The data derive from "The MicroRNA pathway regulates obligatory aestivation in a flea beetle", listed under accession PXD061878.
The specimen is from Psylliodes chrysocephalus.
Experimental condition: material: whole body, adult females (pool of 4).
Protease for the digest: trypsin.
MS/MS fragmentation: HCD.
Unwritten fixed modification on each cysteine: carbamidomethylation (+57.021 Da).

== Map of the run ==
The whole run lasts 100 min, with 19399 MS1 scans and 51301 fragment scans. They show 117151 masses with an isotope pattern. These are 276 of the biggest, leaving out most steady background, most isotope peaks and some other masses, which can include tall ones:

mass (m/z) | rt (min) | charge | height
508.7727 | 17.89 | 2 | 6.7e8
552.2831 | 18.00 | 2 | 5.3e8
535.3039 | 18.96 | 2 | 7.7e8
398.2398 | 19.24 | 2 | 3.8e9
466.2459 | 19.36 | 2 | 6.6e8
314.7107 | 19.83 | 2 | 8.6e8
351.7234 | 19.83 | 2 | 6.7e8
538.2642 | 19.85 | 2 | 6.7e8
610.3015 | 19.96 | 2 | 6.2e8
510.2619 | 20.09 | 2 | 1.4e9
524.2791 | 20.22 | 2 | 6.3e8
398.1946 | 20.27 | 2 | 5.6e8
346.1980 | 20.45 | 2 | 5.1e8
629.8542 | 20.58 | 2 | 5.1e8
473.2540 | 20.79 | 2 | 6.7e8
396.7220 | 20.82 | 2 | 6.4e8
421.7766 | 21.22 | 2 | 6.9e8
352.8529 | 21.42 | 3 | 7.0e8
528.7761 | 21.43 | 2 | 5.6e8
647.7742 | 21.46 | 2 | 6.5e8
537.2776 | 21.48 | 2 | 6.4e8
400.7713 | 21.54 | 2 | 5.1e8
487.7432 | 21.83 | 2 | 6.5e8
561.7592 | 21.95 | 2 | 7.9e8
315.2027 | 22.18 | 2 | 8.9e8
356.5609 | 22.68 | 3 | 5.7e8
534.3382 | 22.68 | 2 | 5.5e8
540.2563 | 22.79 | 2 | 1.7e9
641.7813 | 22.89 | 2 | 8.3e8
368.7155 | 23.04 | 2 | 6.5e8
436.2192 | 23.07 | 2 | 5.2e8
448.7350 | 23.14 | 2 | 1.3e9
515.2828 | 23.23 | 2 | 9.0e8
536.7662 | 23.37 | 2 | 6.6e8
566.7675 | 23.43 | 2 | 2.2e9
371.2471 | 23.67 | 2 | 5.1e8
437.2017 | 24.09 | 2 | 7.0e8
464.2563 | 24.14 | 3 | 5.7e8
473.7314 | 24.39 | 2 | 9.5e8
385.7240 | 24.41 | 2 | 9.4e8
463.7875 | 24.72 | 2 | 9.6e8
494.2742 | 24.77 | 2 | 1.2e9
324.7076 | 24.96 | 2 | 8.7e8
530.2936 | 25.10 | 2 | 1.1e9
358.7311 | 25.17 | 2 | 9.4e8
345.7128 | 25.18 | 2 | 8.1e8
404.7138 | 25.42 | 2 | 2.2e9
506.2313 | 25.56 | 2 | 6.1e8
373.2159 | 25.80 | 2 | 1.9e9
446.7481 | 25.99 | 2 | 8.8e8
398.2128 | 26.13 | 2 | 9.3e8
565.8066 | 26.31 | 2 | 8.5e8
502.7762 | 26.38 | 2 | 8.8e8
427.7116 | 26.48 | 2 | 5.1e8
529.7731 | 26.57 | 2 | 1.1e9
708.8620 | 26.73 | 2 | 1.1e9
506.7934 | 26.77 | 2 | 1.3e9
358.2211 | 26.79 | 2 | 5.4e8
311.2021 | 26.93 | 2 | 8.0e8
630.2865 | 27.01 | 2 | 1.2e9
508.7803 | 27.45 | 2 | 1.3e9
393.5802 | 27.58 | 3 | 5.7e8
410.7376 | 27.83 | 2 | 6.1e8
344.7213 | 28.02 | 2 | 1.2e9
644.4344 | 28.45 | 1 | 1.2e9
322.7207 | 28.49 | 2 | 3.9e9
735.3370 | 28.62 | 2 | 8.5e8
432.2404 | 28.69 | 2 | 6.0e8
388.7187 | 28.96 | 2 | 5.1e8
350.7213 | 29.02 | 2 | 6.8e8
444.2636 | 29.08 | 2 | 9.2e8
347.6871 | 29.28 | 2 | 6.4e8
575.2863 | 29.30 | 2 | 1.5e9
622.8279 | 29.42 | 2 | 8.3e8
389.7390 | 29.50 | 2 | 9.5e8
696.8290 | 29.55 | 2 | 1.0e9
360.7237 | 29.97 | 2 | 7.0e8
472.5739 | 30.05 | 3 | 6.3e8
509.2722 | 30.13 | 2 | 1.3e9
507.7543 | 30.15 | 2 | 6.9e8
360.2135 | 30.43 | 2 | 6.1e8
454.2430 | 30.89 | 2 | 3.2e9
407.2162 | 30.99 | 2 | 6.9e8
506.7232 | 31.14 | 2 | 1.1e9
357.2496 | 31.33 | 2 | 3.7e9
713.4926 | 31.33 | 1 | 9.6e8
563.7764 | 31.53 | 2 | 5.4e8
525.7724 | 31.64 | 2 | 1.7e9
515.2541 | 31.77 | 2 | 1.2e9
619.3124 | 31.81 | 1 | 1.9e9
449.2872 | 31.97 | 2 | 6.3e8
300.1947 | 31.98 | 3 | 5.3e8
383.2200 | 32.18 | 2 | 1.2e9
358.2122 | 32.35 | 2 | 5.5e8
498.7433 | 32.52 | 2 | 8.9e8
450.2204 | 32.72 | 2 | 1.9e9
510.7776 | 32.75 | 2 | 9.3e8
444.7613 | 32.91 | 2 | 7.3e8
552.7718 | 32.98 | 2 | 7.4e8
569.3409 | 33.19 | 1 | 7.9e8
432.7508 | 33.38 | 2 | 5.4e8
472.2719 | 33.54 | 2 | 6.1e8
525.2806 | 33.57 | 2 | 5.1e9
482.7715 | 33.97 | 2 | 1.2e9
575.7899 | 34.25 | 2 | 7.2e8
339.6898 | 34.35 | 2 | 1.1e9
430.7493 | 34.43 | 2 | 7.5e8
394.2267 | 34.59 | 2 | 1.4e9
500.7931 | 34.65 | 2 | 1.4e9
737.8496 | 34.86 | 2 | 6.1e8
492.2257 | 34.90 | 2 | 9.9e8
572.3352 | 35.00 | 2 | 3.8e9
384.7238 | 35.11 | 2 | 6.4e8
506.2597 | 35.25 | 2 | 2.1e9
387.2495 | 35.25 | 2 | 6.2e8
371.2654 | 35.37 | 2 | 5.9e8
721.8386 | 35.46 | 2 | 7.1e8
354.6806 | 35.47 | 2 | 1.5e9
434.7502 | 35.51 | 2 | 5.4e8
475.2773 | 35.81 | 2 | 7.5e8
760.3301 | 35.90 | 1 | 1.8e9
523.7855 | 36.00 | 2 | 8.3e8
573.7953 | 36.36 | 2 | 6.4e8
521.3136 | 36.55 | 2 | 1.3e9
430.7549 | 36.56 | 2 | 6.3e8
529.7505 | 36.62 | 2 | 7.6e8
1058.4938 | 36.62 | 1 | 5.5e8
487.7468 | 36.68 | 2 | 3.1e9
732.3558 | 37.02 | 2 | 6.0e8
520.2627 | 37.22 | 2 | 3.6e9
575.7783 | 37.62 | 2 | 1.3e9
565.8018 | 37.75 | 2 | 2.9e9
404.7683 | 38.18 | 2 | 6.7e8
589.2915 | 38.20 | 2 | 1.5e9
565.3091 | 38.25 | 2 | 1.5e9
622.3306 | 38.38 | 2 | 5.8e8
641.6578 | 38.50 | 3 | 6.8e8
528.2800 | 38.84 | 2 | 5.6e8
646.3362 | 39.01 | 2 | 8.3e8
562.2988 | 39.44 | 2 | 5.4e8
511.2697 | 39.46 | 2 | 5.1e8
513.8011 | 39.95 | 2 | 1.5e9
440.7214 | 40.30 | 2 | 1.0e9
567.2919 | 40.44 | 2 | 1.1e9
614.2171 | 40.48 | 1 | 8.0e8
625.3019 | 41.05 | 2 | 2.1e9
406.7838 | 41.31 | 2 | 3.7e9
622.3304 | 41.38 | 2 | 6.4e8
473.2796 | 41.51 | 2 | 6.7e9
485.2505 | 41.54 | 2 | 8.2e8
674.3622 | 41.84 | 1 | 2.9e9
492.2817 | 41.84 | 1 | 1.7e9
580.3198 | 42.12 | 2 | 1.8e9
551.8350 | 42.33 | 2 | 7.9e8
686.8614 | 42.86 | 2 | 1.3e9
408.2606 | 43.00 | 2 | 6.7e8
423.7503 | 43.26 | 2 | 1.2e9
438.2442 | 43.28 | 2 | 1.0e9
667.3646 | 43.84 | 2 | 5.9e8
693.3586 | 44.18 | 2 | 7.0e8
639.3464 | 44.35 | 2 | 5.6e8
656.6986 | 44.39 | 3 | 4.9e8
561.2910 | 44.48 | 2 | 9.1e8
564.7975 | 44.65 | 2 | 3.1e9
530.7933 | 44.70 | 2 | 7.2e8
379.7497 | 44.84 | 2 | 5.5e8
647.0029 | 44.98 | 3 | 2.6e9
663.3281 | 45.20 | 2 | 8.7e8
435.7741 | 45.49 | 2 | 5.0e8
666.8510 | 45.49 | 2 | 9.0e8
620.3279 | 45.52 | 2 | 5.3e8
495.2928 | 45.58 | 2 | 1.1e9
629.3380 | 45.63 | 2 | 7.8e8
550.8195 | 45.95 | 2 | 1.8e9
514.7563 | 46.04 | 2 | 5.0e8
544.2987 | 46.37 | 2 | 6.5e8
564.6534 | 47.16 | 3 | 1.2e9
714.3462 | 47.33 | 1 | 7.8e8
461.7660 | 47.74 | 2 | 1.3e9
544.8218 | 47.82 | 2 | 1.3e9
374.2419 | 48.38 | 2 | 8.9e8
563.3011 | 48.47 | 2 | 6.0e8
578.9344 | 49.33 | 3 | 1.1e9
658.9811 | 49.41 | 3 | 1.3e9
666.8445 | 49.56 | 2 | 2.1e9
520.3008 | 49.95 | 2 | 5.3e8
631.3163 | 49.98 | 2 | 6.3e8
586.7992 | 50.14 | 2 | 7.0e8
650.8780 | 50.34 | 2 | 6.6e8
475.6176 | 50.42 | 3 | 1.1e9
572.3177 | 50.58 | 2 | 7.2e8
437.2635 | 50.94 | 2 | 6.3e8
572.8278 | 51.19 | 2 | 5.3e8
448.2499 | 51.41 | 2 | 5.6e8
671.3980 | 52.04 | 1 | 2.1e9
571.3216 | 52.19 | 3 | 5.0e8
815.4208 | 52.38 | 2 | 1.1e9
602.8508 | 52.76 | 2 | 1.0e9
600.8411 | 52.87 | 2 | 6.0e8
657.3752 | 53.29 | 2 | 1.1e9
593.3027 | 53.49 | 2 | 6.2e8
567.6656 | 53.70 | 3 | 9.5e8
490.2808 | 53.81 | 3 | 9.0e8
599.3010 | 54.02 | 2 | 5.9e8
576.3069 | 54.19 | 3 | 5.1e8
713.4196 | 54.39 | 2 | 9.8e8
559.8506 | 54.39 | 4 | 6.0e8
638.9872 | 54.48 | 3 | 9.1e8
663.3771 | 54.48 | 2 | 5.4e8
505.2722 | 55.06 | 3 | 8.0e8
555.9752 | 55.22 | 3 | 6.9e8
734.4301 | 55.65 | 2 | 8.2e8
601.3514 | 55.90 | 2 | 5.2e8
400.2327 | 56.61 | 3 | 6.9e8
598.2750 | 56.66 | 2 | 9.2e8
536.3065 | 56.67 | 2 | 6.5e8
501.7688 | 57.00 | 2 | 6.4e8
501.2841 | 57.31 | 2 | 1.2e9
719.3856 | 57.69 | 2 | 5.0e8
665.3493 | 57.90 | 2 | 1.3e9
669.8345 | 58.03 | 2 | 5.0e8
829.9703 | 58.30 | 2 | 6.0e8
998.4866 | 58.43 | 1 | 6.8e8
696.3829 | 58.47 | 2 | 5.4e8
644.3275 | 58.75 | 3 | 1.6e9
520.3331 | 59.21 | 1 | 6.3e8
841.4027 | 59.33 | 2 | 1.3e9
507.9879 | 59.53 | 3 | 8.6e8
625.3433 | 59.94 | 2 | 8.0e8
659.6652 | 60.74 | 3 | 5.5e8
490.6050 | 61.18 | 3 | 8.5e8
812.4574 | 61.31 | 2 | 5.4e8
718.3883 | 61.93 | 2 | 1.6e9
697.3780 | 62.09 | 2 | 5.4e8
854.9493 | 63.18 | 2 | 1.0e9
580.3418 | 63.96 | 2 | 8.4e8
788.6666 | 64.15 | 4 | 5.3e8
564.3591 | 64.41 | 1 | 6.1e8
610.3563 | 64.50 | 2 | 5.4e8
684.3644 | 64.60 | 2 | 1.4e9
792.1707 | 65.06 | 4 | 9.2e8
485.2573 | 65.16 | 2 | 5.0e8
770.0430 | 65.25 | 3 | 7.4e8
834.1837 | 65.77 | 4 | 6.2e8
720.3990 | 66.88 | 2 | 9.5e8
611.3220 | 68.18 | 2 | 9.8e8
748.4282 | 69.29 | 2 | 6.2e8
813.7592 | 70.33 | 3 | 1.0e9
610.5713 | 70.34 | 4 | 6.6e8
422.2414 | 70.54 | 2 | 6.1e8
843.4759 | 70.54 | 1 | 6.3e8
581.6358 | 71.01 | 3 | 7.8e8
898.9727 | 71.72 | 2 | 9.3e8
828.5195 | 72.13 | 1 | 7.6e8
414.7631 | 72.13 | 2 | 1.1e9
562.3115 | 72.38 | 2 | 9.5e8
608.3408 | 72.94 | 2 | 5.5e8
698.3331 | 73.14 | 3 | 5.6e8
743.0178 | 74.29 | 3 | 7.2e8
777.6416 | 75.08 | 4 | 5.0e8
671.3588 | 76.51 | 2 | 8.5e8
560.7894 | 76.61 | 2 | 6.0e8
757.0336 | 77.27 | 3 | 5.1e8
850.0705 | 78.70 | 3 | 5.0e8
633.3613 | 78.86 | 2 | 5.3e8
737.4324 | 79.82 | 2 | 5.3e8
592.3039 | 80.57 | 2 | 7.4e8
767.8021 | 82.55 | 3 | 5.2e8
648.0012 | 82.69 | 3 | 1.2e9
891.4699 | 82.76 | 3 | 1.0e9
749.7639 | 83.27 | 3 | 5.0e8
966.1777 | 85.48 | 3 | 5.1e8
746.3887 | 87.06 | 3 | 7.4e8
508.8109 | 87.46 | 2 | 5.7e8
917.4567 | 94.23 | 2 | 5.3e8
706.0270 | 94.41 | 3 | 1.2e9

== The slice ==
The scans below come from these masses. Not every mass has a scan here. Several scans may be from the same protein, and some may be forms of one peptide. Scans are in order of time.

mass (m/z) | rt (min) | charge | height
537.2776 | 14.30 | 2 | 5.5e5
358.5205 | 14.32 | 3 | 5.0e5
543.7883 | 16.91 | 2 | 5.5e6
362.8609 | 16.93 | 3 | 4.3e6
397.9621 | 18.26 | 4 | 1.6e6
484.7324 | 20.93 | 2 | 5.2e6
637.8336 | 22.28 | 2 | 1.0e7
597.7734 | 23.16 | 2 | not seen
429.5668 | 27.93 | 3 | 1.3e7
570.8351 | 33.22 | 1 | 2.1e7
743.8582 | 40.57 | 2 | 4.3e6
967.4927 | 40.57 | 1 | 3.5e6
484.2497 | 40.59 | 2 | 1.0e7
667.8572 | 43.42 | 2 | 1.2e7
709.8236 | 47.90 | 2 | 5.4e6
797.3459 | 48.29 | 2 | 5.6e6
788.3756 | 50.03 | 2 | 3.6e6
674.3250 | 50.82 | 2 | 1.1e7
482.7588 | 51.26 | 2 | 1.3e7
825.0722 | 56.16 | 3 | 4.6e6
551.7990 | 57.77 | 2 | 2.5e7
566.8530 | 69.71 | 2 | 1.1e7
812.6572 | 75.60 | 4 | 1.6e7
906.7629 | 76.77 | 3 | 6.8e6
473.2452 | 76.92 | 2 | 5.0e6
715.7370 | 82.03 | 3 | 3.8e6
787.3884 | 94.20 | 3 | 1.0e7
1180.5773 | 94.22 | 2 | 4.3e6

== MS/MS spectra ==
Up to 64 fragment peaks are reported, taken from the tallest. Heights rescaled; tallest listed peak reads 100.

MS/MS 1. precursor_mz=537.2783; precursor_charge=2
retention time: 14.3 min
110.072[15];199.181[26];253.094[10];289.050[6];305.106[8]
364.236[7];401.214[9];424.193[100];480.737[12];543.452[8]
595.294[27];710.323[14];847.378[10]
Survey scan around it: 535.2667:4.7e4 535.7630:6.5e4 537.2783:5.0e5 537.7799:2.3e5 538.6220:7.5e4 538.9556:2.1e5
Assignments:
y3 401.214
y5 595.294
y6 710.323
y7 847.378
y7++ 424.193
y8++ 480.737
b3 364.236
a2 199.181
internal-HD 253.094
immonium H 110.072
Shortlist:
#1 LLHDGHPER: 99%
From: Spectrin alpha chain (PSYICH_LOCUS6512, A0A9P0G8J2)

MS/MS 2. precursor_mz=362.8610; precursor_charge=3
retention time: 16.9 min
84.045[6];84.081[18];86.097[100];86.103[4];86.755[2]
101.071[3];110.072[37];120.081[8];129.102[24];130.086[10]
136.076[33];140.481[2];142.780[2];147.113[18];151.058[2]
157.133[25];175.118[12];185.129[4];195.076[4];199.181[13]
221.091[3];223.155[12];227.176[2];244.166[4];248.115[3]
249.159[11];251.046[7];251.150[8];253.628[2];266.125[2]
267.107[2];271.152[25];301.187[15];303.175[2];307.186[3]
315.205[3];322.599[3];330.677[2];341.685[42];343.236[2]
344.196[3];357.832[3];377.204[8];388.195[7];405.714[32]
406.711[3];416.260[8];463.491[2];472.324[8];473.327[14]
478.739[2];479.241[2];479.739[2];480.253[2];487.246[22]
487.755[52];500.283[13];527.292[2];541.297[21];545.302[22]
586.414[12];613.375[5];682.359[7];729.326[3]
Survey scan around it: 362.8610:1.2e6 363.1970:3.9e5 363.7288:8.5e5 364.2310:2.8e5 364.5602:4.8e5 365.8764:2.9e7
Assignments:
y1 175.118
y2 303.175
y3 416.260
y4 545.302
y5 682.359
y5++ 341.685
y6++ 377.204
y7++ 405.714
y8++ 487.246
y4-H2O 527.292
y8-NH3++ 478.739
a2 249.159
internal-YG 221.091
internal-GAH 266.125
internal-HE 267.107
immonium E-H2O 84.045
immonium L/I 86.097
immonium Q 101.071
immonium H 110.072
immonium Y 136.076
y8-NH3++ isotope 479.241
y8-NH3++ 2nd isotope 479.739
Shortlist:
#1 LYGAHEIQR: 99%
From: Spectrin alpha chain (PSYICH_LOCUS6512, A0A9P0G8J2)

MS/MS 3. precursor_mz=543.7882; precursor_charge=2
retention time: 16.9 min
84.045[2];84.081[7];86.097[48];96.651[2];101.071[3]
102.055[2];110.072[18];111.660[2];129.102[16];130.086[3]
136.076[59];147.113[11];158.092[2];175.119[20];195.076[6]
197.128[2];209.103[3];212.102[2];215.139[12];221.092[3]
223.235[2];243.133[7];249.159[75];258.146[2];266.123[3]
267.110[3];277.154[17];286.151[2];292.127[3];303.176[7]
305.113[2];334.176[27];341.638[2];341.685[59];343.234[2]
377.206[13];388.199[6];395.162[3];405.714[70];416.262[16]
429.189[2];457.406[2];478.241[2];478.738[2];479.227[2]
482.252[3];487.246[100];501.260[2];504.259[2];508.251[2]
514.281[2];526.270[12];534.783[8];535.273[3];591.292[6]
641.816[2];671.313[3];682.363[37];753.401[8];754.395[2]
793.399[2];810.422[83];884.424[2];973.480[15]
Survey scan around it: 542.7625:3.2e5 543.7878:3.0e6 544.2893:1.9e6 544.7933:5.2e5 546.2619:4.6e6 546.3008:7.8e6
The same neutral mass as scan 2, at another charge and at about the same time. Shared peaks include that scan's y1, y2, y3, y5, y5++, y6++, y7++ and y8++.
Assignments:
y1 175.119
y2 303.176
y3 416.262
y5 682.363
y5++ 341.685
y6 753.401
y6++ 377.206
y7 810.422
y7++ 405.714
y8 973.480
y8++ 487.246
b2 277.154
b3 334.176
b6 671.313
y1-NH3 158.092
y2-NH3 286.151
y7-NH3 793.399
y8-H2O++ 478.241
y8-NH3++ 478.738
a2 249.159
p-H2O++ 534.783
p-NH3++ 535.273
internal-AH 209.103
internal-EI-CO 215.139
internal-YG 221.092
internal-EI 243.133
internal-GAH 266.123
internal-HE 267.110
internal-YGA 292.127
internal-YGAH 429.189
internal-HEIQ 508.251
immonium E-H2O 84.045
immonium L/I 86.097
immonium Q 101.071
immonium E 102.055
immonium H 110.072
immonium Y 136.076
Shortlist:
#1 LYGAHEIQR: 99%
From: Spectrin alpha chain (PSYICH_LOCUS6512, A0A9P0G8J2)

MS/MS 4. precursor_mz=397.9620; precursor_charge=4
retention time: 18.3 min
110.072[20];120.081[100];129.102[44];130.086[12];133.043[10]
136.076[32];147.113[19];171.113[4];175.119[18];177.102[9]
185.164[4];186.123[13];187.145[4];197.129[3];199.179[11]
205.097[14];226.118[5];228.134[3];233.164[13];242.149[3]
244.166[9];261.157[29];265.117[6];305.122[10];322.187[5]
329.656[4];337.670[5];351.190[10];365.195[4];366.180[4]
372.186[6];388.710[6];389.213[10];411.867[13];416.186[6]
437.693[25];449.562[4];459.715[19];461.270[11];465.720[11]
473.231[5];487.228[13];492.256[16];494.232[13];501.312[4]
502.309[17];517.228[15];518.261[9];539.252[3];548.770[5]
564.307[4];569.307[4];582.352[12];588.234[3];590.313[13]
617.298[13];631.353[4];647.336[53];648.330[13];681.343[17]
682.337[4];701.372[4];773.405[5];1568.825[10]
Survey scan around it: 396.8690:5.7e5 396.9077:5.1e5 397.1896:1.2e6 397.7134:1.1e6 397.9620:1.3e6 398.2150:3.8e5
Assignments:
y1 147.113
y2 261.157
y3 389.213
y7 773.405
y10++ 548.770
y10+++ 366.180
y11++ 617.298
y11+++ 411.867
y12+++ 449.562
y14+++ 492.256
b2 171.113
b3 242.149
b10++ 494.232
y1-H2O 129.102
y1-NH3 130.086
y3-NH3 372.186
internal-AIH 322.187
immonium H 110.072
Shortlist:
#1 LGAIHADHGDVIQNK at M+1: 99%
From: Spectrin alpha chain (PSYICH_LOCUS6512, A0A9P0G8J2)

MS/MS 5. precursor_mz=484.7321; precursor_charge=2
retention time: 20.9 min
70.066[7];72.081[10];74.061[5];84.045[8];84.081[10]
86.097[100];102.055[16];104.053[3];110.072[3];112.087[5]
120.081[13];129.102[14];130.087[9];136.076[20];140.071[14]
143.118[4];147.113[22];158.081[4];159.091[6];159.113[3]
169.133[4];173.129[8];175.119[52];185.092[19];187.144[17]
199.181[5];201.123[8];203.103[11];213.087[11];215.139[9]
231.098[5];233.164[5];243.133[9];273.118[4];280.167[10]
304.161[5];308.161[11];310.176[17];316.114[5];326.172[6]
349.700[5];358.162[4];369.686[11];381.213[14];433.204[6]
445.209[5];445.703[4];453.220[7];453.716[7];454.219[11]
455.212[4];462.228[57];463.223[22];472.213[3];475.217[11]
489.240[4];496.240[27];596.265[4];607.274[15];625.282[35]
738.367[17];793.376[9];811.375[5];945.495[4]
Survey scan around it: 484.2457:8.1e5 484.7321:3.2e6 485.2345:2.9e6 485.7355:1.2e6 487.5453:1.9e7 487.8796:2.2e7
Assignments:
y1 147.113
y2 310.176
y3 381.213
y4 496.240
y5 625.282
y6 738.367
y6++ 369.686
b2 231.098
y1-H2O 129.102
y1-NH3 130.087
y5-H2O 607.274
b2-H2O 213.087
b3-H2O 326.172
b4-H2O 455.212
a1 102.055
a2 203.103
internal-TL-CO 187.144
internal-TL 215.139
internal-LE 243.133
internal-EDA 316.114
internal-LED 358.162
immonium T 74.061
immonium E-H2O 84.045
immonium K-NH3 84.081
immonium L/I 86.097
immonium Y 136.076
Shortlist:
#1 ETLEDAYK: 99%
From: Spectrin alpha chain (PSYICH_LOCUS6512, A0A9P0G8J2)

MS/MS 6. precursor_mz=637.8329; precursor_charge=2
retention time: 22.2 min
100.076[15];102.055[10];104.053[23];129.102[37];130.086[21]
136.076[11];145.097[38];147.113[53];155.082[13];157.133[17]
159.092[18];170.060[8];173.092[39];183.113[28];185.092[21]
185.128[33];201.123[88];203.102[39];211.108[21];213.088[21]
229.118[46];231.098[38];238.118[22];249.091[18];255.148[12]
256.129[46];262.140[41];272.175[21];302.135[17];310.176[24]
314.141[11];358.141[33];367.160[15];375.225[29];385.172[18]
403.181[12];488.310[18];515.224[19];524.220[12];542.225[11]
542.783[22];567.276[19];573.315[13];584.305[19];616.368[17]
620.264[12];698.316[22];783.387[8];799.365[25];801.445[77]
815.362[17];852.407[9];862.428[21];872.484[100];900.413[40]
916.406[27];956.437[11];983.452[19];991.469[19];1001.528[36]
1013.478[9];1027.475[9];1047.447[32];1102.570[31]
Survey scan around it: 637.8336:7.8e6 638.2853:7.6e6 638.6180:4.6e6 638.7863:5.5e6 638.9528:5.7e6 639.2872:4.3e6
Assignments:
y1 147.113
y2 262.140
y3 375.225
y4 488.310
y5 616.368
y7 801.445
y8 872.484
y9 1001.528
y10 1102.570
b2 173.092
b4 403.181
y1-H2O 129.102
y1-NH3 130.086
y10-H2O++ 542.783
b2-H2O 155.082
b3-H2O 256.129
b4-H2O 385.172
a2 145.097
internal-TEA 302.135
immonium E 102.055
Shortlist:
#1 ATTEAGQQLLDK: 99%
From: Spectrin alpha chain (PSYICH_LOCUS6512, A0A9P0G8J2)
Looks chimeric with: EVM(+15.99)TTMEQYK [z=2] - b2 229.118, y2 310.176, y4 567.276, y5 698.316, y6 799.365, y7 900.413, y8 1047.447

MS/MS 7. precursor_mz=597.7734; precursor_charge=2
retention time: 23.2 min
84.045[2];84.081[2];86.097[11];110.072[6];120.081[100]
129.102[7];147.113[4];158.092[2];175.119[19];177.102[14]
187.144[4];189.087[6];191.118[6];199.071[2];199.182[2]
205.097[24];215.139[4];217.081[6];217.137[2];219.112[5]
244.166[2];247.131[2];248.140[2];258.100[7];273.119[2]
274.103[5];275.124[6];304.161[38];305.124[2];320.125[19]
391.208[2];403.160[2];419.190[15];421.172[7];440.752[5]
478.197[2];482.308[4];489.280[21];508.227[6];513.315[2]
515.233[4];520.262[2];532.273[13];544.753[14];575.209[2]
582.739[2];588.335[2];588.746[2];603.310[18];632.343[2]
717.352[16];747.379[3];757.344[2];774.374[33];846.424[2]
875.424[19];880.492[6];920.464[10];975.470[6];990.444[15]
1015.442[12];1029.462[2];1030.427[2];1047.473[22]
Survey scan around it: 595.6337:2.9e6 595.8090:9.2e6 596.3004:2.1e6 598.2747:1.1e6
Assignments:
y1 175.119
y2 304.161
y3 419.190
y4 532.273
y5 603.310
y6 717.352
y7 774.374
y8 875.424
y9 990.444
y10 1047.473
b2 205.097
b3 320.125
b4 421.172
b5 478.197
y1-NH3 158.092
y7-NH3 757.344
y10-H2O 1029.462
y10-H2O++ 515.233
b4-H2O 403.160
b6-NH3 575.209
a2 177.102
internal-DT-CO 189.087
internal-DT-H2O 199.071
internal-DT 217.081
internal-TGN 273.119
internal-GDT 274.103
immonium E-H2O 84.045
immonium L/I 86.097
immonium F 120.081
Shortlist:
#1 FGDTGNALDER: 99%
From: Neurexin-4 (PSYICH_LOCUS3388, A0A9P0CL03)

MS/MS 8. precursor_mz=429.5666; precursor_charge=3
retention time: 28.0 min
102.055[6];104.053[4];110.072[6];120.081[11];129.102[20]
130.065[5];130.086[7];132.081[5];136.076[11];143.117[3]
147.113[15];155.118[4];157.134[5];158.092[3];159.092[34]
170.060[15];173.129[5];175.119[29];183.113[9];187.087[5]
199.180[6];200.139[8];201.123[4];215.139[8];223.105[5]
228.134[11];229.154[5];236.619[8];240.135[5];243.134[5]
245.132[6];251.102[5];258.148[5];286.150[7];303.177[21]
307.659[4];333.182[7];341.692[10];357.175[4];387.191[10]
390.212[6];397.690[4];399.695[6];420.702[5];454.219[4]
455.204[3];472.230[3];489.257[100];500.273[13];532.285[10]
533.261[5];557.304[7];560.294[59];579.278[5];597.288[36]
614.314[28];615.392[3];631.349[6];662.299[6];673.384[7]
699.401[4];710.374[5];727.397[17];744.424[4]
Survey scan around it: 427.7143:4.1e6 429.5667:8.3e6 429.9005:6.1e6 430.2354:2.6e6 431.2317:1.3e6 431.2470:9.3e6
Assignments:
y1 175.119
y2 303.177
y3 489.257
y3++ 245.132
y4 560.294
y5 673.384
b2 258.148
b3 387.191
b4 500.273
b5 614.314
b5++ 307.659
b6 727.397
y1-NH3 158.092
y2-NH3 286.150
y3-NH3 472.230
y3-NH3++ 236.619
b2-H2O 240.135
b5-NH3 597.288
b6-NH3 710.374
a6 699.401
internal-LN-CO 200.139
internal-EL-CO 215.139
internal-LN 228.134
internal-EL 243.134
internal-ELN 357.175
immonium E 102.055
immonium W 159.092
Shortlist:
#1 KEELNIAWQR: 99%
From: Spectrin alpha chain (PSYICH_LOCUS6512, A0A9P0G8J2)

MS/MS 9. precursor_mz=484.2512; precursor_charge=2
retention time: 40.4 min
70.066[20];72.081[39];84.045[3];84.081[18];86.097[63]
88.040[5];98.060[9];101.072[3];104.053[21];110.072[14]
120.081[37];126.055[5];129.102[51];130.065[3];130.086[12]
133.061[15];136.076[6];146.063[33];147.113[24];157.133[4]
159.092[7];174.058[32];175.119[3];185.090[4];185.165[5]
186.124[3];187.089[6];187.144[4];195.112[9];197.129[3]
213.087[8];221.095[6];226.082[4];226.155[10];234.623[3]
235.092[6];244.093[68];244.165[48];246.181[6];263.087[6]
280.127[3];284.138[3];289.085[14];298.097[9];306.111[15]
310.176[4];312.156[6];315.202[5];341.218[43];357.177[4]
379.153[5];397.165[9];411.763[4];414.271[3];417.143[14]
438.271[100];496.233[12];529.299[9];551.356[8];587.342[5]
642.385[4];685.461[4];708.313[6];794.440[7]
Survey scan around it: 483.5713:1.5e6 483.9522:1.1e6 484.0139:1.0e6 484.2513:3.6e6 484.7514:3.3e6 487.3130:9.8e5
Assignments:
y1 147.113
y2 244.165
y3 341.218
y4 438.271
y5 551.356
y7 794.440
b1 174.058
b2 289.085
b3 417.143
y1-H2O 129.102
y1-NH3 130.086
y2-H2O 226.155
a1 146.063
internal-PP 195.112
internal-DQ 244.093
internal-DQI 357.177
immonium P 70.066
immonium Q-NH3 84.045
immonium K-NH3 84.081
immonium L/I 86.097
immonium D 88.040
immonium Q 101.072
immonium M 104.053
Shortlist:
#1 (+42.01)-MDQIPPPK: 99%
From: Spectrin alpha chain (PSYICH_LOCUS6512, A0A9P0G8J2)

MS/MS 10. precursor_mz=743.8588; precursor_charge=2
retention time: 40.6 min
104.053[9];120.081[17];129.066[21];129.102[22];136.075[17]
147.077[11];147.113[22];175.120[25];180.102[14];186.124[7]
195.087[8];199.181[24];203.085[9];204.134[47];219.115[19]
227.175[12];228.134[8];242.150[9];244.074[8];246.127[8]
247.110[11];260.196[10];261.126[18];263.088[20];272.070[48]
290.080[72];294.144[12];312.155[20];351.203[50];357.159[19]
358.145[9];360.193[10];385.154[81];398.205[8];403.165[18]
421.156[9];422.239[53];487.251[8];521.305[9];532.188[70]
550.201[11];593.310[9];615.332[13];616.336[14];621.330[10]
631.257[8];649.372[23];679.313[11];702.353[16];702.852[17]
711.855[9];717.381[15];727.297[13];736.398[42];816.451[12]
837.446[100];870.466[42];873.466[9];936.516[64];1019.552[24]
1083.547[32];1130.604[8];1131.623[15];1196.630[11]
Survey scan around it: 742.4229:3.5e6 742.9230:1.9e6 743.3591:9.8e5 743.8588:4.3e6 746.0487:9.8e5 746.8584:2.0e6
Assignments: nothing assigned
Shortlist: not identified

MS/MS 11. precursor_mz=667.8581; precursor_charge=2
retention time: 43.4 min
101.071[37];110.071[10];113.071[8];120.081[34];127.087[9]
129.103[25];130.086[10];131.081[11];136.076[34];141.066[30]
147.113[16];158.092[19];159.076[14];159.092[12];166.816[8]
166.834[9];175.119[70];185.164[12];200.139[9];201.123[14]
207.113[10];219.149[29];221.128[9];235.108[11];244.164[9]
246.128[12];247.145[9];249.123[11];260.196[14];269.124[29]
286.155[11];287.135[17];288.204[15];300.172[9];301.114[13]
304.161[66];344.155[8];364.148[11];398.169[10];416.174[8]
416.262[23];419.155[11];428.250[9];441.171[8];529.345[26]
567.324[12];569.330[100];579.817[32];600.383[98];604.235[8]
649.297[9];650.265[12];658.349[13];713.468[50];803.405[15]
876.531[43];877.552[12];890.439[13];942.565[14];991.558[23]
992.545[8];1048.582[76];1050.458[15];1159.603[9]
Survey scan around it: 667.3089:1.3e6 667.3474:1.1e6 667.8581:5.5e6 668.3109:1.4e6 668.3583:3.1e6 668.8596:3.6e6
Assignments:
y1 175.119
y2 288.204
y3 416.262
y4 529.345
y5 600.383
y6 713.468
y7 876.531
y8 991.558
y9 1048.582
b2 159.076
b3 287.135
b4 344.155
y1-NH3 158.092
y10-NH3 1159.603
y10-H2O++ 579.817
b2-H2O 141.066
b3-H2O 269.124
b5-H2O 441.171
b6-H2O 604.235
a2 131.081
internal-QGD 301.114
immonium Q 101.071
immonium Y 136.076
Shortlist:
#1 GTQGDYIALQLR: 99%
From: Neurexin-4 (PSYICH_LOCUS3388, A0A9P0CL03)

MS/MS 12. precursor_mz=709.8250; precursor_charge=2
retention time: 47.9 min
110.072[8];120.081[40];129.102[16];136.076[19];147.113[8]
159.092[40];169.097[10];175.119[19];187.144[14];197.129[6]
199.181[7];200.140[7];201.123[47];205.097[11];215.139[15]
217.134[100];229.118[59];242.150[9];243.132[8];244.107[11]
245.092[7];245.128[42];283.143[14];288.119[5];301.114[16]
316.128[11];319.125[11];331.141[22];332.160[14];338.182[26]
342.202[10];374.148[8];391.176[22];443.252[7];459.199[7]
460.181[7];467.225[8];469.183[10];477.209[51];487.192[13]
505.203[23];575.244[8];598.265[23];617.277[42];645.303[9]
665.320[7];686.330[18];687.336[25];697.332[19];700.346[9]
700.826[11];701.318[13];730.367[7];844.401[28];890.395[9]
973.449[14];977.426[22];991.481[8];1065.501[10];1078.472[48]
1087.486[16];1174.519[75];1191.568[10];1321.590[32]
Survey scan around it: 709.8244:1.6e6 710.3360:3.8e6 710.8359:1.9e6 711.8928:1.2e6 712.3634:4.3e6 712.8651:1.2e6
Assignments:
y1 175.119
y2 338.182
y3 467.225
y4 598.265
y5 697.332
y6 844.401
y7 973.449
y8 1087.486
y9 1174.519
y10 1321.590
b2 245.128
b3 332.160
b5 575.244
a2 217.134
immonium F 120.081
immonium Y 136.076
Shortlist:
#1 PFSNEFVMEYR: 99%
From: Neurexin-4 (PSYICH_LOCUS3388, A0A9P0CL03)

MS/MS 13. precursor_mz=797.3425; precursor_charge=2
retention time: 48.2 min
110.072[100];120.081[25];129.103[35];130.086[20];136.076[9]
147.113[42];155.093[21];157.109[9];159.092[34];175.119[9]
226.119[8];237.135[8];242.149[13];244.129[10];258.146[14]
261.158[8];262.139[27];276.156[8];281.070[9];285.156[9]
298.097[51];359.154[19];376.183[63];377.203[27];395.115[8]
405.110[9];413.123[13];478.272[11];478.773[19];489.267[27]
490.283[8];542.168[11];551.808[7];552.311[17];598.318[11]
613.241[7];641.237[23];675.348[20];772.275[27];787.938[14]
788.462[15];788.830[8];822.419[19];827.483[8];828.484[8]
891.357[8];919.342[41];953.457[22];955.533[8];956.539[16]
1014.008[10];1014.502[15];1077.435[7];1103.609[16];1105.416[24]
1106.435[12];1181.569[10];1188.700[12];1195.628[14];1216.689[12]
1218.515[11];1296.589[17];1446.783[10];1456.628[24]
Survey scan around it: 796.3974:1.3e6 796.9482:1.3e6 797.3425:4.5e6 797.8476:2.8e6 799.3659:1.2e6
Assignments:
y1 147.113
y2 262.139
y3 376.183
y4 489.267
y5 675.348
y6 822.419
y7 953.457
y9 1181.569
y10 1296.589
y11 1456.628
b2 298.097
b3 413.123
b4 542.168
b5 641.237
b6 772.275
b7 919.342
b8 1105.416
b9 1218.515
y1-H2O 129.103
y1-NH3 130.086
y2-H2O 244.129
y3-NH3 359.154
b3-H2O 395.115
a5 613.241
a8 1077.435
p-NH3++ 788.830
internal-CDE 405.110
immonium H 110.072
immonium F 120.081
immonium W 159.092
Shortlist:
#1 HCDEVMFWINDK: 99%
From: Spectrin alpha chain (PSYICH_LOCUS6512, A0A9P0G8J2)

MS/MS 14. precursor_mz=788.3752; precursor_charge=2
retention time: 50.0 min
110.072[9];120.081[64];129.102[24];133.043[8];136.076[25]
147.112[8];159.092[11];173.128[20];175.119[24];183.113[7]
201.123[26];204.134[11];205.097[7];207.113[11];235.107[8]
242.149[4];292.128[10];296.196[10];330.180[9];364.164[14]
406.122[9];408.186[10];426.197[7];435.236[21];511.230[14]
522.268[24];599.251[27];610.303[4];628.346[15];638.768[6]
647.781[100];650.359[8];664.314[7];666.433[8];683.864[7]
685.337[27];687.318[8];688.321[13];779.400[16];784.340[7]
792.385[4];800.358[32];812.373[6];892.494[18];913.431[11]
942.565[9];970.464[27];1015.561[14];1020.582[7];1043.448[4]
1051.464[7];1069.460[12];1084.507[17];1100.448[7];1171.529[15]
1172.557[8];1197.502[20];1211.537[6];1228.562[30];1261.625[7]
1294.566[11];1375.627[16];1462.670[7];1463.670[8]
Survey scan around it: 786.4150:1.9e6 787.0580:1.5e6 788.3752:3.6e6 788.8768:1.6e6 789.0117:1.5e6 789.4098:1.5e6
Assignments:
y1 175.119
y3 435.236
y4 522.268
y5 685.337
y6 800.358
y8 970.464
y9 1084.507
y10 1171.529
y11 1228.562
y12 1375.627
y12++ 688.321
y13 1462.670
b2 201.123
y11-NH3 1211.537
b2-H2O 183.113
b3-H2O 330.180
a2 173.128
internal-FG 205.097
internal-SF-CO 207.113
internal-SF 235.107
internal-SFG 292.128
immonium F 120.081
immonium Y 136.076
y13 isotope 1463.670
Shortlist:
#1 ISFGSNGLDYSPYR: 99%
From: Neurexin-4 (PSYICH_LOCUS3388, A0A9P0CL03)

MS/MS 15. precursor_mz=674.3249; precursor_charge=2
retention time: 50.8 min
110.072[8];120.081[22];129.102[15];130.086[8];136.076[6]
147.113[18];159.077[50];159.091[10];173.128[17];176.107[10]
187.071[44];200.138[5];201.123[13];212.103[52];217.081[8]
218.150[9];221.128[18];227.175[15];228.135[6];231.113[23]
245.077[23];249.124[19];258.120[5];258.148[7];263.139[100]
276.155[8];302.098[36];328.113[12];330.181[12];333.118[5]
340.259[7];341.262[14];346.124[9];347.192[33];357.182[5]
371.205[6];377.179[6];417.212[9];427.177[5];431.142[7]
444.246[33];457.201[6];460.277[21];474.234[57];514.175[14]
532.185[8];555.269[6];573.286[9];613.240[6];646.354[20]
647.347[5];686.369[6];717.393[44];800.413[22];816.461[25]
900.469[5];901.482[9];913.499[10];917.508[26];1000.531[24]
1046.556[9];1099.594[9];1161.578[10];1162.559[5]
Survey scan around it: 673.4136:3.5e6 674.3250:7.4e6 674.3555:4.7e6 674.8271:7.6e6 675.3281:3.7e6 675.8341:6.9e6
Assignments:
y1 147.113
y2 276.155
y3 347.192
y4 460.277
y5 646.354
y6 717.393
y7 816.461
y8 917.508
y9 1046.556
y10 1161.578
b2 187.071
b3 302.098
b4 431.142
b5 532.185
y1-H2O 129.102
y1-NH3 130.086
b5-H2O 514.175
b6-H2O 613.240
a2 159.077
internal-DET-H2O 328.113
internal-DET 346.124
internal-AWI 371.205
immonium W 159.091
Shortlist:
#1 DADETVAWIAEK: 99%
From: Spectrin alpha chain (PSYICH_LOCUS6512, A0A9P0G8J2)
Looks chimeric with: FTVSINIEPEAK [z=2] - y2 218.150, b2 249.124, y4 444.246, y5 573.286, y6 686.369, y7 800.413, y8 913.499, y9 1000.531, y10 1099.594

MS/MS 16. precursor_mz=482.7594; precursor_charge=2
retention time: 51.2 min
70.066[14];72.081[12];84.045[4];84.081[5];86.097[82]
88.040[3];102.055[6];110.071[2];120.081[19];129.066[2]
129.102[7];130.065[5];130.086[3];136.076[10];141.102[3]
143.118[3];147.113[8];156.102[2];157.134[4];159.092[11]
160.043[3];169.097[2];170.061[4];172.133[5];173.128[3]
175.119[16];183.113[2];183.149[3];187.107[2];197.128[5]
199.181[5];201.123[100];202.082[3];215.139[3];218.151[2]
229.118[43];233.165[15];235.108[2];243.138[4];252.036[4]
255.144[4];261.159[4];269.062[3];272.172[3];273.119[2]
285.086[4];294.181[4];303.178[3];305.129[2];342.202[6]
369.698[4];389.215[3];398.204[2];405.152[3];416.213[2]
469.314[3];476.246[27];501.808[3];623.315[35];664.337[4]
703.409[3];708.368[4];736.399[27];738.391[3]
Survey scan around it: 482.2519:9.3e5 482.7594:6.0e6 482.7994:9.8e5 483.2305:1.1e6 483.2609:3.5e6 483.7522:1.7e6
Assignments:
y1 175.119
y3 389.215
y4 476.246
y5 623.315
y6 736.399
b2 229.118
b3 342.202
y2-NH3 273.119
a1 88.040
a2 201.123
internal-SV-H2O 169.097
internal-SV 187.107
internal-LF-CO 233.165
internal-FS 235.108
internal-LF 261.159
immonium V 72.081
immonium L/I 86.097
immonium F 120.081
Shortlist:
#1 DILFSVDR: 98%
From: Neurexin-4 (PSYICH_LOCUS3388, A0A9P0CL03)

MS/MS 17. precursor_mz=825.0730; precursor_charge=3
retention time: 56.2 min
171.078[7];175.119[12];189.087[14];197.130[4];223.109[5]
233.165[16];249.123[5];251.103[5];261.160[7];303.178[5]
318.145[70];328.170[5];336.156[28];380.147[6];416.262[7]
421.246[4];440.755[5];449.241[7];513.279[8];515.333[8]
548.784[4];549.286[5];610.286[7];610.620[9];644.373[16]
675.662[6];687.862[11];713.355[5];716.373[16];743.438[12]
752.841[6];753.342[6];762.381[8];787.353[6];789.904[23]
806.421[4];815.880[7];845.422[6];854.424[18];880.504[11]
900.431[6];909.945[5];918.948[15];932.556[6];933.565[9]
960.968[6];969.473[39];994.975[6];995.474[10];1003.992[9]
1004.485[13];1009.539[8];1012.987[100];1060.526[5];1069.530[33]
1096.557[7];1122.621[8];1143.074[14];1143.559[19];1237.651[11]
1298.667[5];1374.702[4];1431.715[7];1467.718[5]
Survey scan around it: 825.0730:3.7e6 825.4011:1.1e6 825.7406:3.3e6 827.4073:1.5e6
Assignments:
y1 175.119
y2 303.178
y3 416.262
y4 515.333
y5 644.373
y6 743.438
y7 880.504
y7++ 440.755
y8 1009.539
y9 1122.621
y10 1237.651
y11 1374.702
y11++ 687.862
y12 1431.715
y12++ 716.373
y13++ 789.904
y14++ 854.424
y15++ 918.948
y16++ 969.473
y17++ 1012.987
y18++ 1069.530
y18+++ 713.355
y19++ 1143.074
y19+++ 762.381
b2 189.087
b3 336.156
b4 449.241
y14-H2O++ 845.422
y15-H2O++ 909.945
y16-NH3++ 960.968
y17-H2O++ 1003.992
y17-NH3++ 1004.485
y18-H2O++ 1060.526
b2-H2O 171.078
b3-H2O 318.145
a4 421.246
internal-FL-CO 233.165
internal-TF 249.123
internal-FL 261.160
Shortlist:
#1 STFLSTEEFGHDLEHVEVLQR: 99%
From: Spectrin alpha chain (PSYICH_LOCUS6512, A0A9P0G8J2)

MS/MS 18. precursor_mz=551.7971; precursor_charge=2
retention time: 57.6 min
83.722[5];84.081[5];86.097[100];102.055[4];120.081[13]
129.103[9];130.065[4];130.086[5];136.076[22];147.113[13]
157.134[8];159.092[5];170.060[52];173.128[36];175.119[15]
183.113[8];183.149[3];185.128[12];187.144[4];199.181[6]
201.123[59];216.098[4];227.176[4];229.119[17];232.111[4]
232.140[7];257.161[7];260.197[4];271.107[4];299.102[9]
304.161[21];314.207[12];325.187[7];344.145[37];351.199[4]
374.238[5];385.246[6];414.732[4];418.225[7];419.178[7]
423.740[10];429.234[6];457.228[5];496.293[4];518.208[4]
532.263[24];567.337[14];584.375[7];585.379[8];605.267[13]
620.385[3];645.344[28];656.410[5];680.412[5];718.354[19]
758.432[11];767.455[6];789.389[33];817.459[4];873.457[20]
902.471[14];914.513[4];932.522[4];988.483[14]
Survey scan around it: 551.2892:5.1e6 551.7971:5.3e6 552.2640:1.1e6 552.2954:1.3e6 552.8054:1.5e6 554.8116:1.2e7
Assignments:
y1 175.119
y2 304.161
y4 605.267
y5 718.354
y6 789.389
y7 902.471
b2 201.123
b3 314.207
b4 385.246
b2-H2O 183.113
a2 173.128
internal-IA-CO 157.134
internal-IA 185.128
internal-LI-CO 199.181
internal-LI 227.176
immonium L/I 86.097
immonium E 102.055
immonium W 159.092
Shortlist:
#1 SLIALWDER: 99%
From: Spectrin alpha chain (PSYICH_LOCUS6512, A0A9P0G8J2)
Looks chimeric with: LDDILNWGR [z=2] - b2 229.119, y2 232.140, b3 344.145, b4 457.228, y4 532.263, y5 645.344, y6 758.432, y7 873.457, y8 988.483

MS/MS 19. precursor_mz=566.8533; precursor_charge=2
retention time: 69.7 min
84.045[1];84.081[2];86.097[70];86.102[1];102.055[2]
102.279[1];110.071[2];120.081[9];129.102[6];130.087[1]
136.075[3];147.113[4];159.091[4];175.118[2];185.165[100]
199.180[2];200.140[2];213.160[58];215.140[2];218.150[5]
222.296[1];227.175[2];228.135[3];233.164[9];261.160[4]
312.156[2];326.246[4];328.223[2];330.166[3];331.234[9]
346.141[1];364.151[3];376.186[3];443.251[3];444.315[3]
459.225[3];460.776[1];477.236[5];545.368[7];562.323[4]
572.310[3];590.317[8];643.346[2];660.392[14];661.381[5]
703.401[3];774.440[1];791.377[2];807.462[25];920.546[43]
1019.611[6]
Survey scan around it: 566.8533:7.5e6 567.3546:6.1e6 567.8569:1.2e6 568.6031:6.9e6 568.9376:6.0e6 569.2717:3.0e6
Assignments:
y1 147.113
y2 218.150
y3 331.234
y4 444.315
y5 545.368
y6 660.392
y7 807.462
y8 920.546
y8++ 460.776
y9 1019.611
b2 213.160
b3 326.246
y1-H2O 129.102
y1-NH3 130.087
y2-H2O 200.140
a2 185.165
internal-LL-CO 199.180
internal-TL 215.140
internal-LL 227.175
internal-LF-CO 233.164
internal-LF 261.160
internal-DTL-H2O 312.156
internal-TLL 328.223
internal-DTL 330.166
internal-FDT-H2O 346.141
internal-FDT 364.151
internal-LFD 376.186
internal-DTLL 443.251
internal-LFDT 477.236
immonium K-NH3 84.081
immonium L/I 86.097
immonium F 120.081
Shortlist:
#1 IVLFDTLLAK: 99%
From: CAAX prenyl protease (PSYICH_LOCUS4900, A0A9P0CI65)

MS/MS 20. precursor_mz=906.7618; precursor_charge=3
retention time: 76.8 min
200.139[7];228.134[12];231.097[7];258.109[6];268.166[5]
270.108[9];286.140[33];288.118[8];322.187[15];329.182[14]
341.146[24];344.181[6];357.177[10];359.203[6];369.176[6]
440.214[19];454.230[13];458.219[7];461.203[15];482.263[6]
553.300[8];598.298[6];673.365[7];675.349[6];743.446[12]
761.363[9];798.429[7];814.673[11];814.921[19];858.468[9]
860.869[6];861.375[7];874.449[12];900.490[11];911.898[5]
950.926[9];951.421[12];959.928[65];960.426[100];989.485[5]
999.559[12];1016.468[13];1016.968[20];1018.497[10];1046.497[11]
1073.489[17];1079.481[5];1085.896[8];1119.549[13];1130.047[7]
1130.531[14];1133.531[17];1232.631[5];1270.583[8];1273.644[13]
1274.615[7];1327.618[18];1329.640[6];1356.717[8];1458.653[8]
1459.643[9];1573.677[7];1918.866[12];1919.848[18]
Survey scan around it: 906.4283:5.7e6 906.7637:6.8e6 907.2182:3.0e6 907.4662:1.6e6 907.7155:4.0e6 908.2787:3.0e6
Assignments:
y2 322.187
y4 598.298
y5 761.363
y6 874.449
y7 989.485
y8 1046.497
y9 1133.531
y10 1270.583
y11 1327.618
y12 1458.653
y13 1573.677
y14++ 860.869
y16 1918.866
y16++ 959.928
y17++ 1016.468
y18++ 1073.489
y19++ 1130.047
b3 286.140
b4 357.177
b5 458.219
b8 798.429
y16-H2O++ 950.926
y16-NH3++ 951.421
b5-H2O 440.214
b6-H2O 553.300
a4 329.182
internal-IN-CO 200.139
internal-IN 228.134
internal-ADA 258.109
internal-DAT-H2O 270.108
internal-DAT 288.118
internal-PTFD 461.203
y14++ isotope 861.375
y16++ isotope 960.426
y17++ isotope 1016.968
Shortlist:
#1 VADATINLPTFDMGHSGDIYFEFR at M+2: 99%
From: Neurexin-4 (PSYICH_LOCUS3388, A0A9P0CL03)

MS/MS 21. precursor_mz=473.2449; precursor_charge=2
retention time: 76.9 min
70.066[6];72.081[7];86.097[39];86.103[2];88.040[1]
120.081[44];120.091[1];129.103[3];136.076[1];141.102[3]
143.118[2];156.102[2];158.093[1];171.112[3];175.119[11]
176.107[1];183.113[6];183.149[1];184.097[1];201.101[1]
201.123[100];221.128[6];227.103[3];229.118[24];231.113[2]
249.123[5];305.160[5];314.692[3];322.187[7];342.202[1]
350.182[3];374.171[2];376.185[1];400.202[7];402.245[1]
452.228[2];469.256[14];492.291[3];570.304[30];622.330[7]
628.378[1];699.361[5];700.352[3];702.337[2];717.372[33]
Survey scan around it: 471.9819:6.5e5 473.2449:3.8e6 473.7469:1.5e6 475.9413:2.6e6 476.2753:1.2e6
Assignments:
y1 175.119
y2 322.187
y3 469.256
y4 570.304
y5 717.372
b2 229.118
b3 376.185
y1-NH3 158.093
y2-NH3 305.160
y3-NH3 452.228
y5-H2O 699.361
y5-NH3 700.352
y5-H2O++ 350.182
a1 88.040
a2 201.123
internal-FT-CO 221.128
internal-FT-H2O 231.113
internal-FT 249.123
immonium L/I 86.097
immonium F 120.081
Shortlist:
#1 DLFTFFR: 99%
From: Dol-P-Glc:Glc(2)Man(9)GlcNAc(2)-PP-Dol alpha-1,2-glucosyltransferase (PSYICH_LOCUS4252, A0A9P0G7Z6)

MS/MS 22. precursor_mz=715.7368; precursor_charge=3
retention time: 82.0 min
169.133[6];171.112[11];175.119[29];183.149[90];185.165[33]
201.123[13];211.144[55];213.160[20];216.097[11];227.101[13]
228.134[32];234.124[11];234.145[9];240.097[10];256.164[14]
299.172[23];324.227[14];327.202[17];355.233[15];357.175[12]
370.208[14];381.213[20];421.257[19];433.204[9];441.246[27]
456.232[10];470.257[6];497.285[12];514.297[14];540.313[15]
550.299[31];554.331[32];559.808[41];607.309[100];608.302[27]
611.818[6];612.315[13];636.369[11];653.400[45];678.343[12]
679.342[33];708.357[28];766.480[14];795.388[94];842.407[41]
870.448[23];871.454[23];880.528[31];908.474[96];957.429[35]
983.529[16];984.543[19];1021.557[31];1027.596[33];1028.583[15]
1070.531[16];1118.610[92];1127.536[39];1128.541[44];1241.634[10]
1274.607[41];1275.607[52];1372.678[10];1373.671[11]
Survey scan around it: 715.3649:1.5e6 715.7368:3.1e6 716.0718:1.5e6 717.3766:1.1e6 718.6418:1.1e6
Assignments:
y2 234.145
y3 381.213
y5 607.309
y6 708.357
y7 795.388
y8 908.474
y9 1021.557
y10 1118.610
y10++ 559.808
b2 171.112
b3 299.172
b4 370.208
b5 441.246
b6 554.331
b7 653.400
b8 766.480
b9 880.528
b10 1027.596
b7-NH3 636.369
internal-PI-CO 183.149
internal-LV-CO 185.165
internal-LS 201.123
internal-PI 211.144
internal-LV 213.160
internal-PE 227.101
internal-IN 228.134
internal-AAL 256.164
internal-PIL 324.227
internal-VIN 327.202
internal-AALV 355.233
Shortlist:
#1 IGQAALVINFPILSTPEFSK: 99%
From: NTF2 domain-containing protein (PSYICH_LOCUS7055, A0A9P0G897)

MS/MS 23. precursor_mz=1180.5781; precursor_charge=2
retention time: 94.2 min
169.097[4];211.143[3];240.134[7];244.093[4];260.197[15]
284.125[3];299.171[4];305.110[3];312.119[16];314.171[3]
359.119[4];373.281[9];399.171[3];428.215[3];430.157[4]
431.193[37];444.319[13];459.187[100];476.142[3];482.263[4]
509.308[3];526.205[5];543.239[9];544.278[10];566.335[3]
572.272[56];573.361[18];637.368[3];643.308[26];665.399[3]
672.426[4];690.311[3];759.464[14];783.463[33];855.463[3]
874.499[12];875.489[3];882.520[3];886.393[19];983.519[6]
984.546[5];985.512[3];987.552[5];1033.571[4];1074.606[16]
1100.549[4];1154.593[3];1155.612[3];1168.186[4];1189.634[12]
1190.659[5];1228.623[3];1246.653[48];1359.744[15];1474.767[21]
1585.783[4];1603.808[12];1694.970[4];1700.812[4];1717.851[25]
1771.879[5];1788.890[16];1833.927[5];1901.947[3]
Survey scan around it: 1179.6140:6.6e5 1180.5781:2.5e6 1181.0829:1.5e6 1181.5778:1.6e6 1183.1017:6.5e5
Assignments:
y2 260.197
y3 373.281
y4 444.319
y5 573.361
y6 672.426
y7 759.464
y10 1074.606
y11 1189.634
y12 1246.653
y13 1359.744
y14 1474.767
y15 1603.808
y16 1717.851
y17 1788.890
b3 312.119
b4 459.187
b5 572.272
b6 643.308
b8 886.393
y15-H2O 1585.783
y16-NH3 1700.812
a3 284.125
a4 431.193
a5 544.278
internal-NE 244.093
internal-LAN 299.171
internal-EAL 314.171
internal-NED 359.119
internal-LANE 428.215
internal-ANED 430.157
Shortlist:
#1 (-17.03)-QEAFLANEDLGDSLDSVEALIK: 99%
From: Spectrin alpha chain (PSYICH_LOCUS6512, A0A9P0G8J2)

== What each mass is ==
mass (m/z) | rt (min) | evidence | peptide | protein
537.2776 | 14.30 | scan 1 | LLHDGHPER | Spectrin alpha chain (A0A9P0G8J2)
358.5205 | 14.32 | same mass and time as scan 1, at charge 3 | LLHDGHPER | Spectrin alpha chain (A0A9P0G8J2)
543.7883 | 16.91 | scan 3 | LYGAHEIQR | Spectrin alpha chain (A0A9P0G8J2)
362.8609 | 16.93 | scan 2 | LYGAHEIQR | Spectrin alpha chain (A0A9P0G8J2)
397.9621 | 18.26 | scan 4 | LGAIHADHGDVIQNK at M+1 | Spectrin alpha chain (A0A9P0G8J2)
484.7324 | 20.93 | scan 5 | ETLEDAYK | Spectrin alpha chain (A0A9P0G8J2)
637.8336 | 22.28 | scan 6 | ATTEAGQQLLDK | Spectrin alpha chain (A0A9P0G8J2)
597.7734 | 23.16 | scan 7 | FGDTGNALDER | Neurexin-4 (A0A9P0CL03)
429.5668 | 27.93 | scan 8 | KEELNIAWQR | Spectrin alpha chain (A0A9P0G8J2)
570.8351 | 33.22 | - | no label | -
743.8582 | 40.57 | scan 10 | no label | -
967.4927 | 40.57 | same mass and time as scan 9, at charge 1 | (+42.01)-MDQIPPPK | Spectrin alpha chain (A0A9P0G8J2)
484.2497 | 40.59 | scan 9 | (+42.01)-MDQIPPPK | Spectrin alpha chain (A0A9P0G8J2)
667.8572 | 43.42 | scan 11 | GTQGDYIALQLR | Neurexin-4 (A0A9P0CL03)
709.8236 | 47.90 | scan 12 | PFSNEFVMEYR | Neurexin-4 (A0A9P0CL03)
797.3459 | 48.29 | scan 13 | HCDEVMFWINDK | Spectrin alpha chain (A0A9P0G8J2)
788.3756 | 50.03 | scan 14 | ISFGSNGLDYSPYR | Neurexin-4 (A0A9P0CL03)
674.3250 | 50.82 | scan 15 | DADETVAWIAEK | Spectrin alpha chain (A0A9P0G8J2)
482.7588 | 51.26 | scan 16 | DILFSVDR | Neurexin-4 (A0A9P0CL03)
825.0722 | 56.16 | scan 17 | STFLSTEEFGHDLEHVEVLQR | Spectrin alpha chain (A0A9P0G8J2)
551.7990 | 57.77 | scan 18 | SLIALWDER | Spectrin alpha chain (A0A9P0G8J2)
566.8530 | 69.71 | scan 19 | IVLFDTLLAK | CAAX prenyl protease (A0A9P0CI65)
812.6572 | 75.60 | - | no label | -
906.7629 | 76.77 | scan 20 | VADATINLPTFDMGHSGDIYFEFR at M+2 | Neurexin-4 (A0A9P0CL03)
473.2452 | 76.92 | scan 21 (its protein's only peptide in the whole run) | DLFTFFR | Dol-P-Glc:Glc(2)Man(9)GlcNAc(2)-PP-Dol alpha-1,2-glucosyltransferase (A0A9P0G7Z6) (rests on one peptide)
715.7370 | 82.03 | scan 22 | IGQAALVINFPILSTPEFSK | NTF2 domain-containing protein (A0A9P0G897)
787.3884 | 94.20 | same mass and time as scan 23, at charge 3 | (-17.03)-QEAFLANEDLGDSLDSVEALIK | Spectrin alpha chain (A0A9P0G8J2)
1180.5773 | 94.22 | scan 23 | (-17.03)-QEAFLANEDLGDSLDSVEALIK | Spectrin alpha chain (A0A9P0G8J2)

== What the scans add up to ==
- Scans 1, 2, 3, 4, 5, 6, 8, 9, 13, 15, 17, 18 and 23: 12 peptides of Spectrin alpha chain (PSYICH_LOCUS6512, A0A9P0G8J2). These scans cover residues 1-8, 161-193, 219-227, 234-243, 255-263, 267-278, 325-339, 423-434, 455-463, 490-511 and 571-578 of its 2415 residues.
- Scans 7, 11, 12, 14, 16 and 20: 6 peptides of Neurexin-4 (PSYICH_LOCUS3388, A0A9P0CL03). These scans cover residues 90-114, 215-226, 266-273, 760-770 and 795-818 of its 930 residues.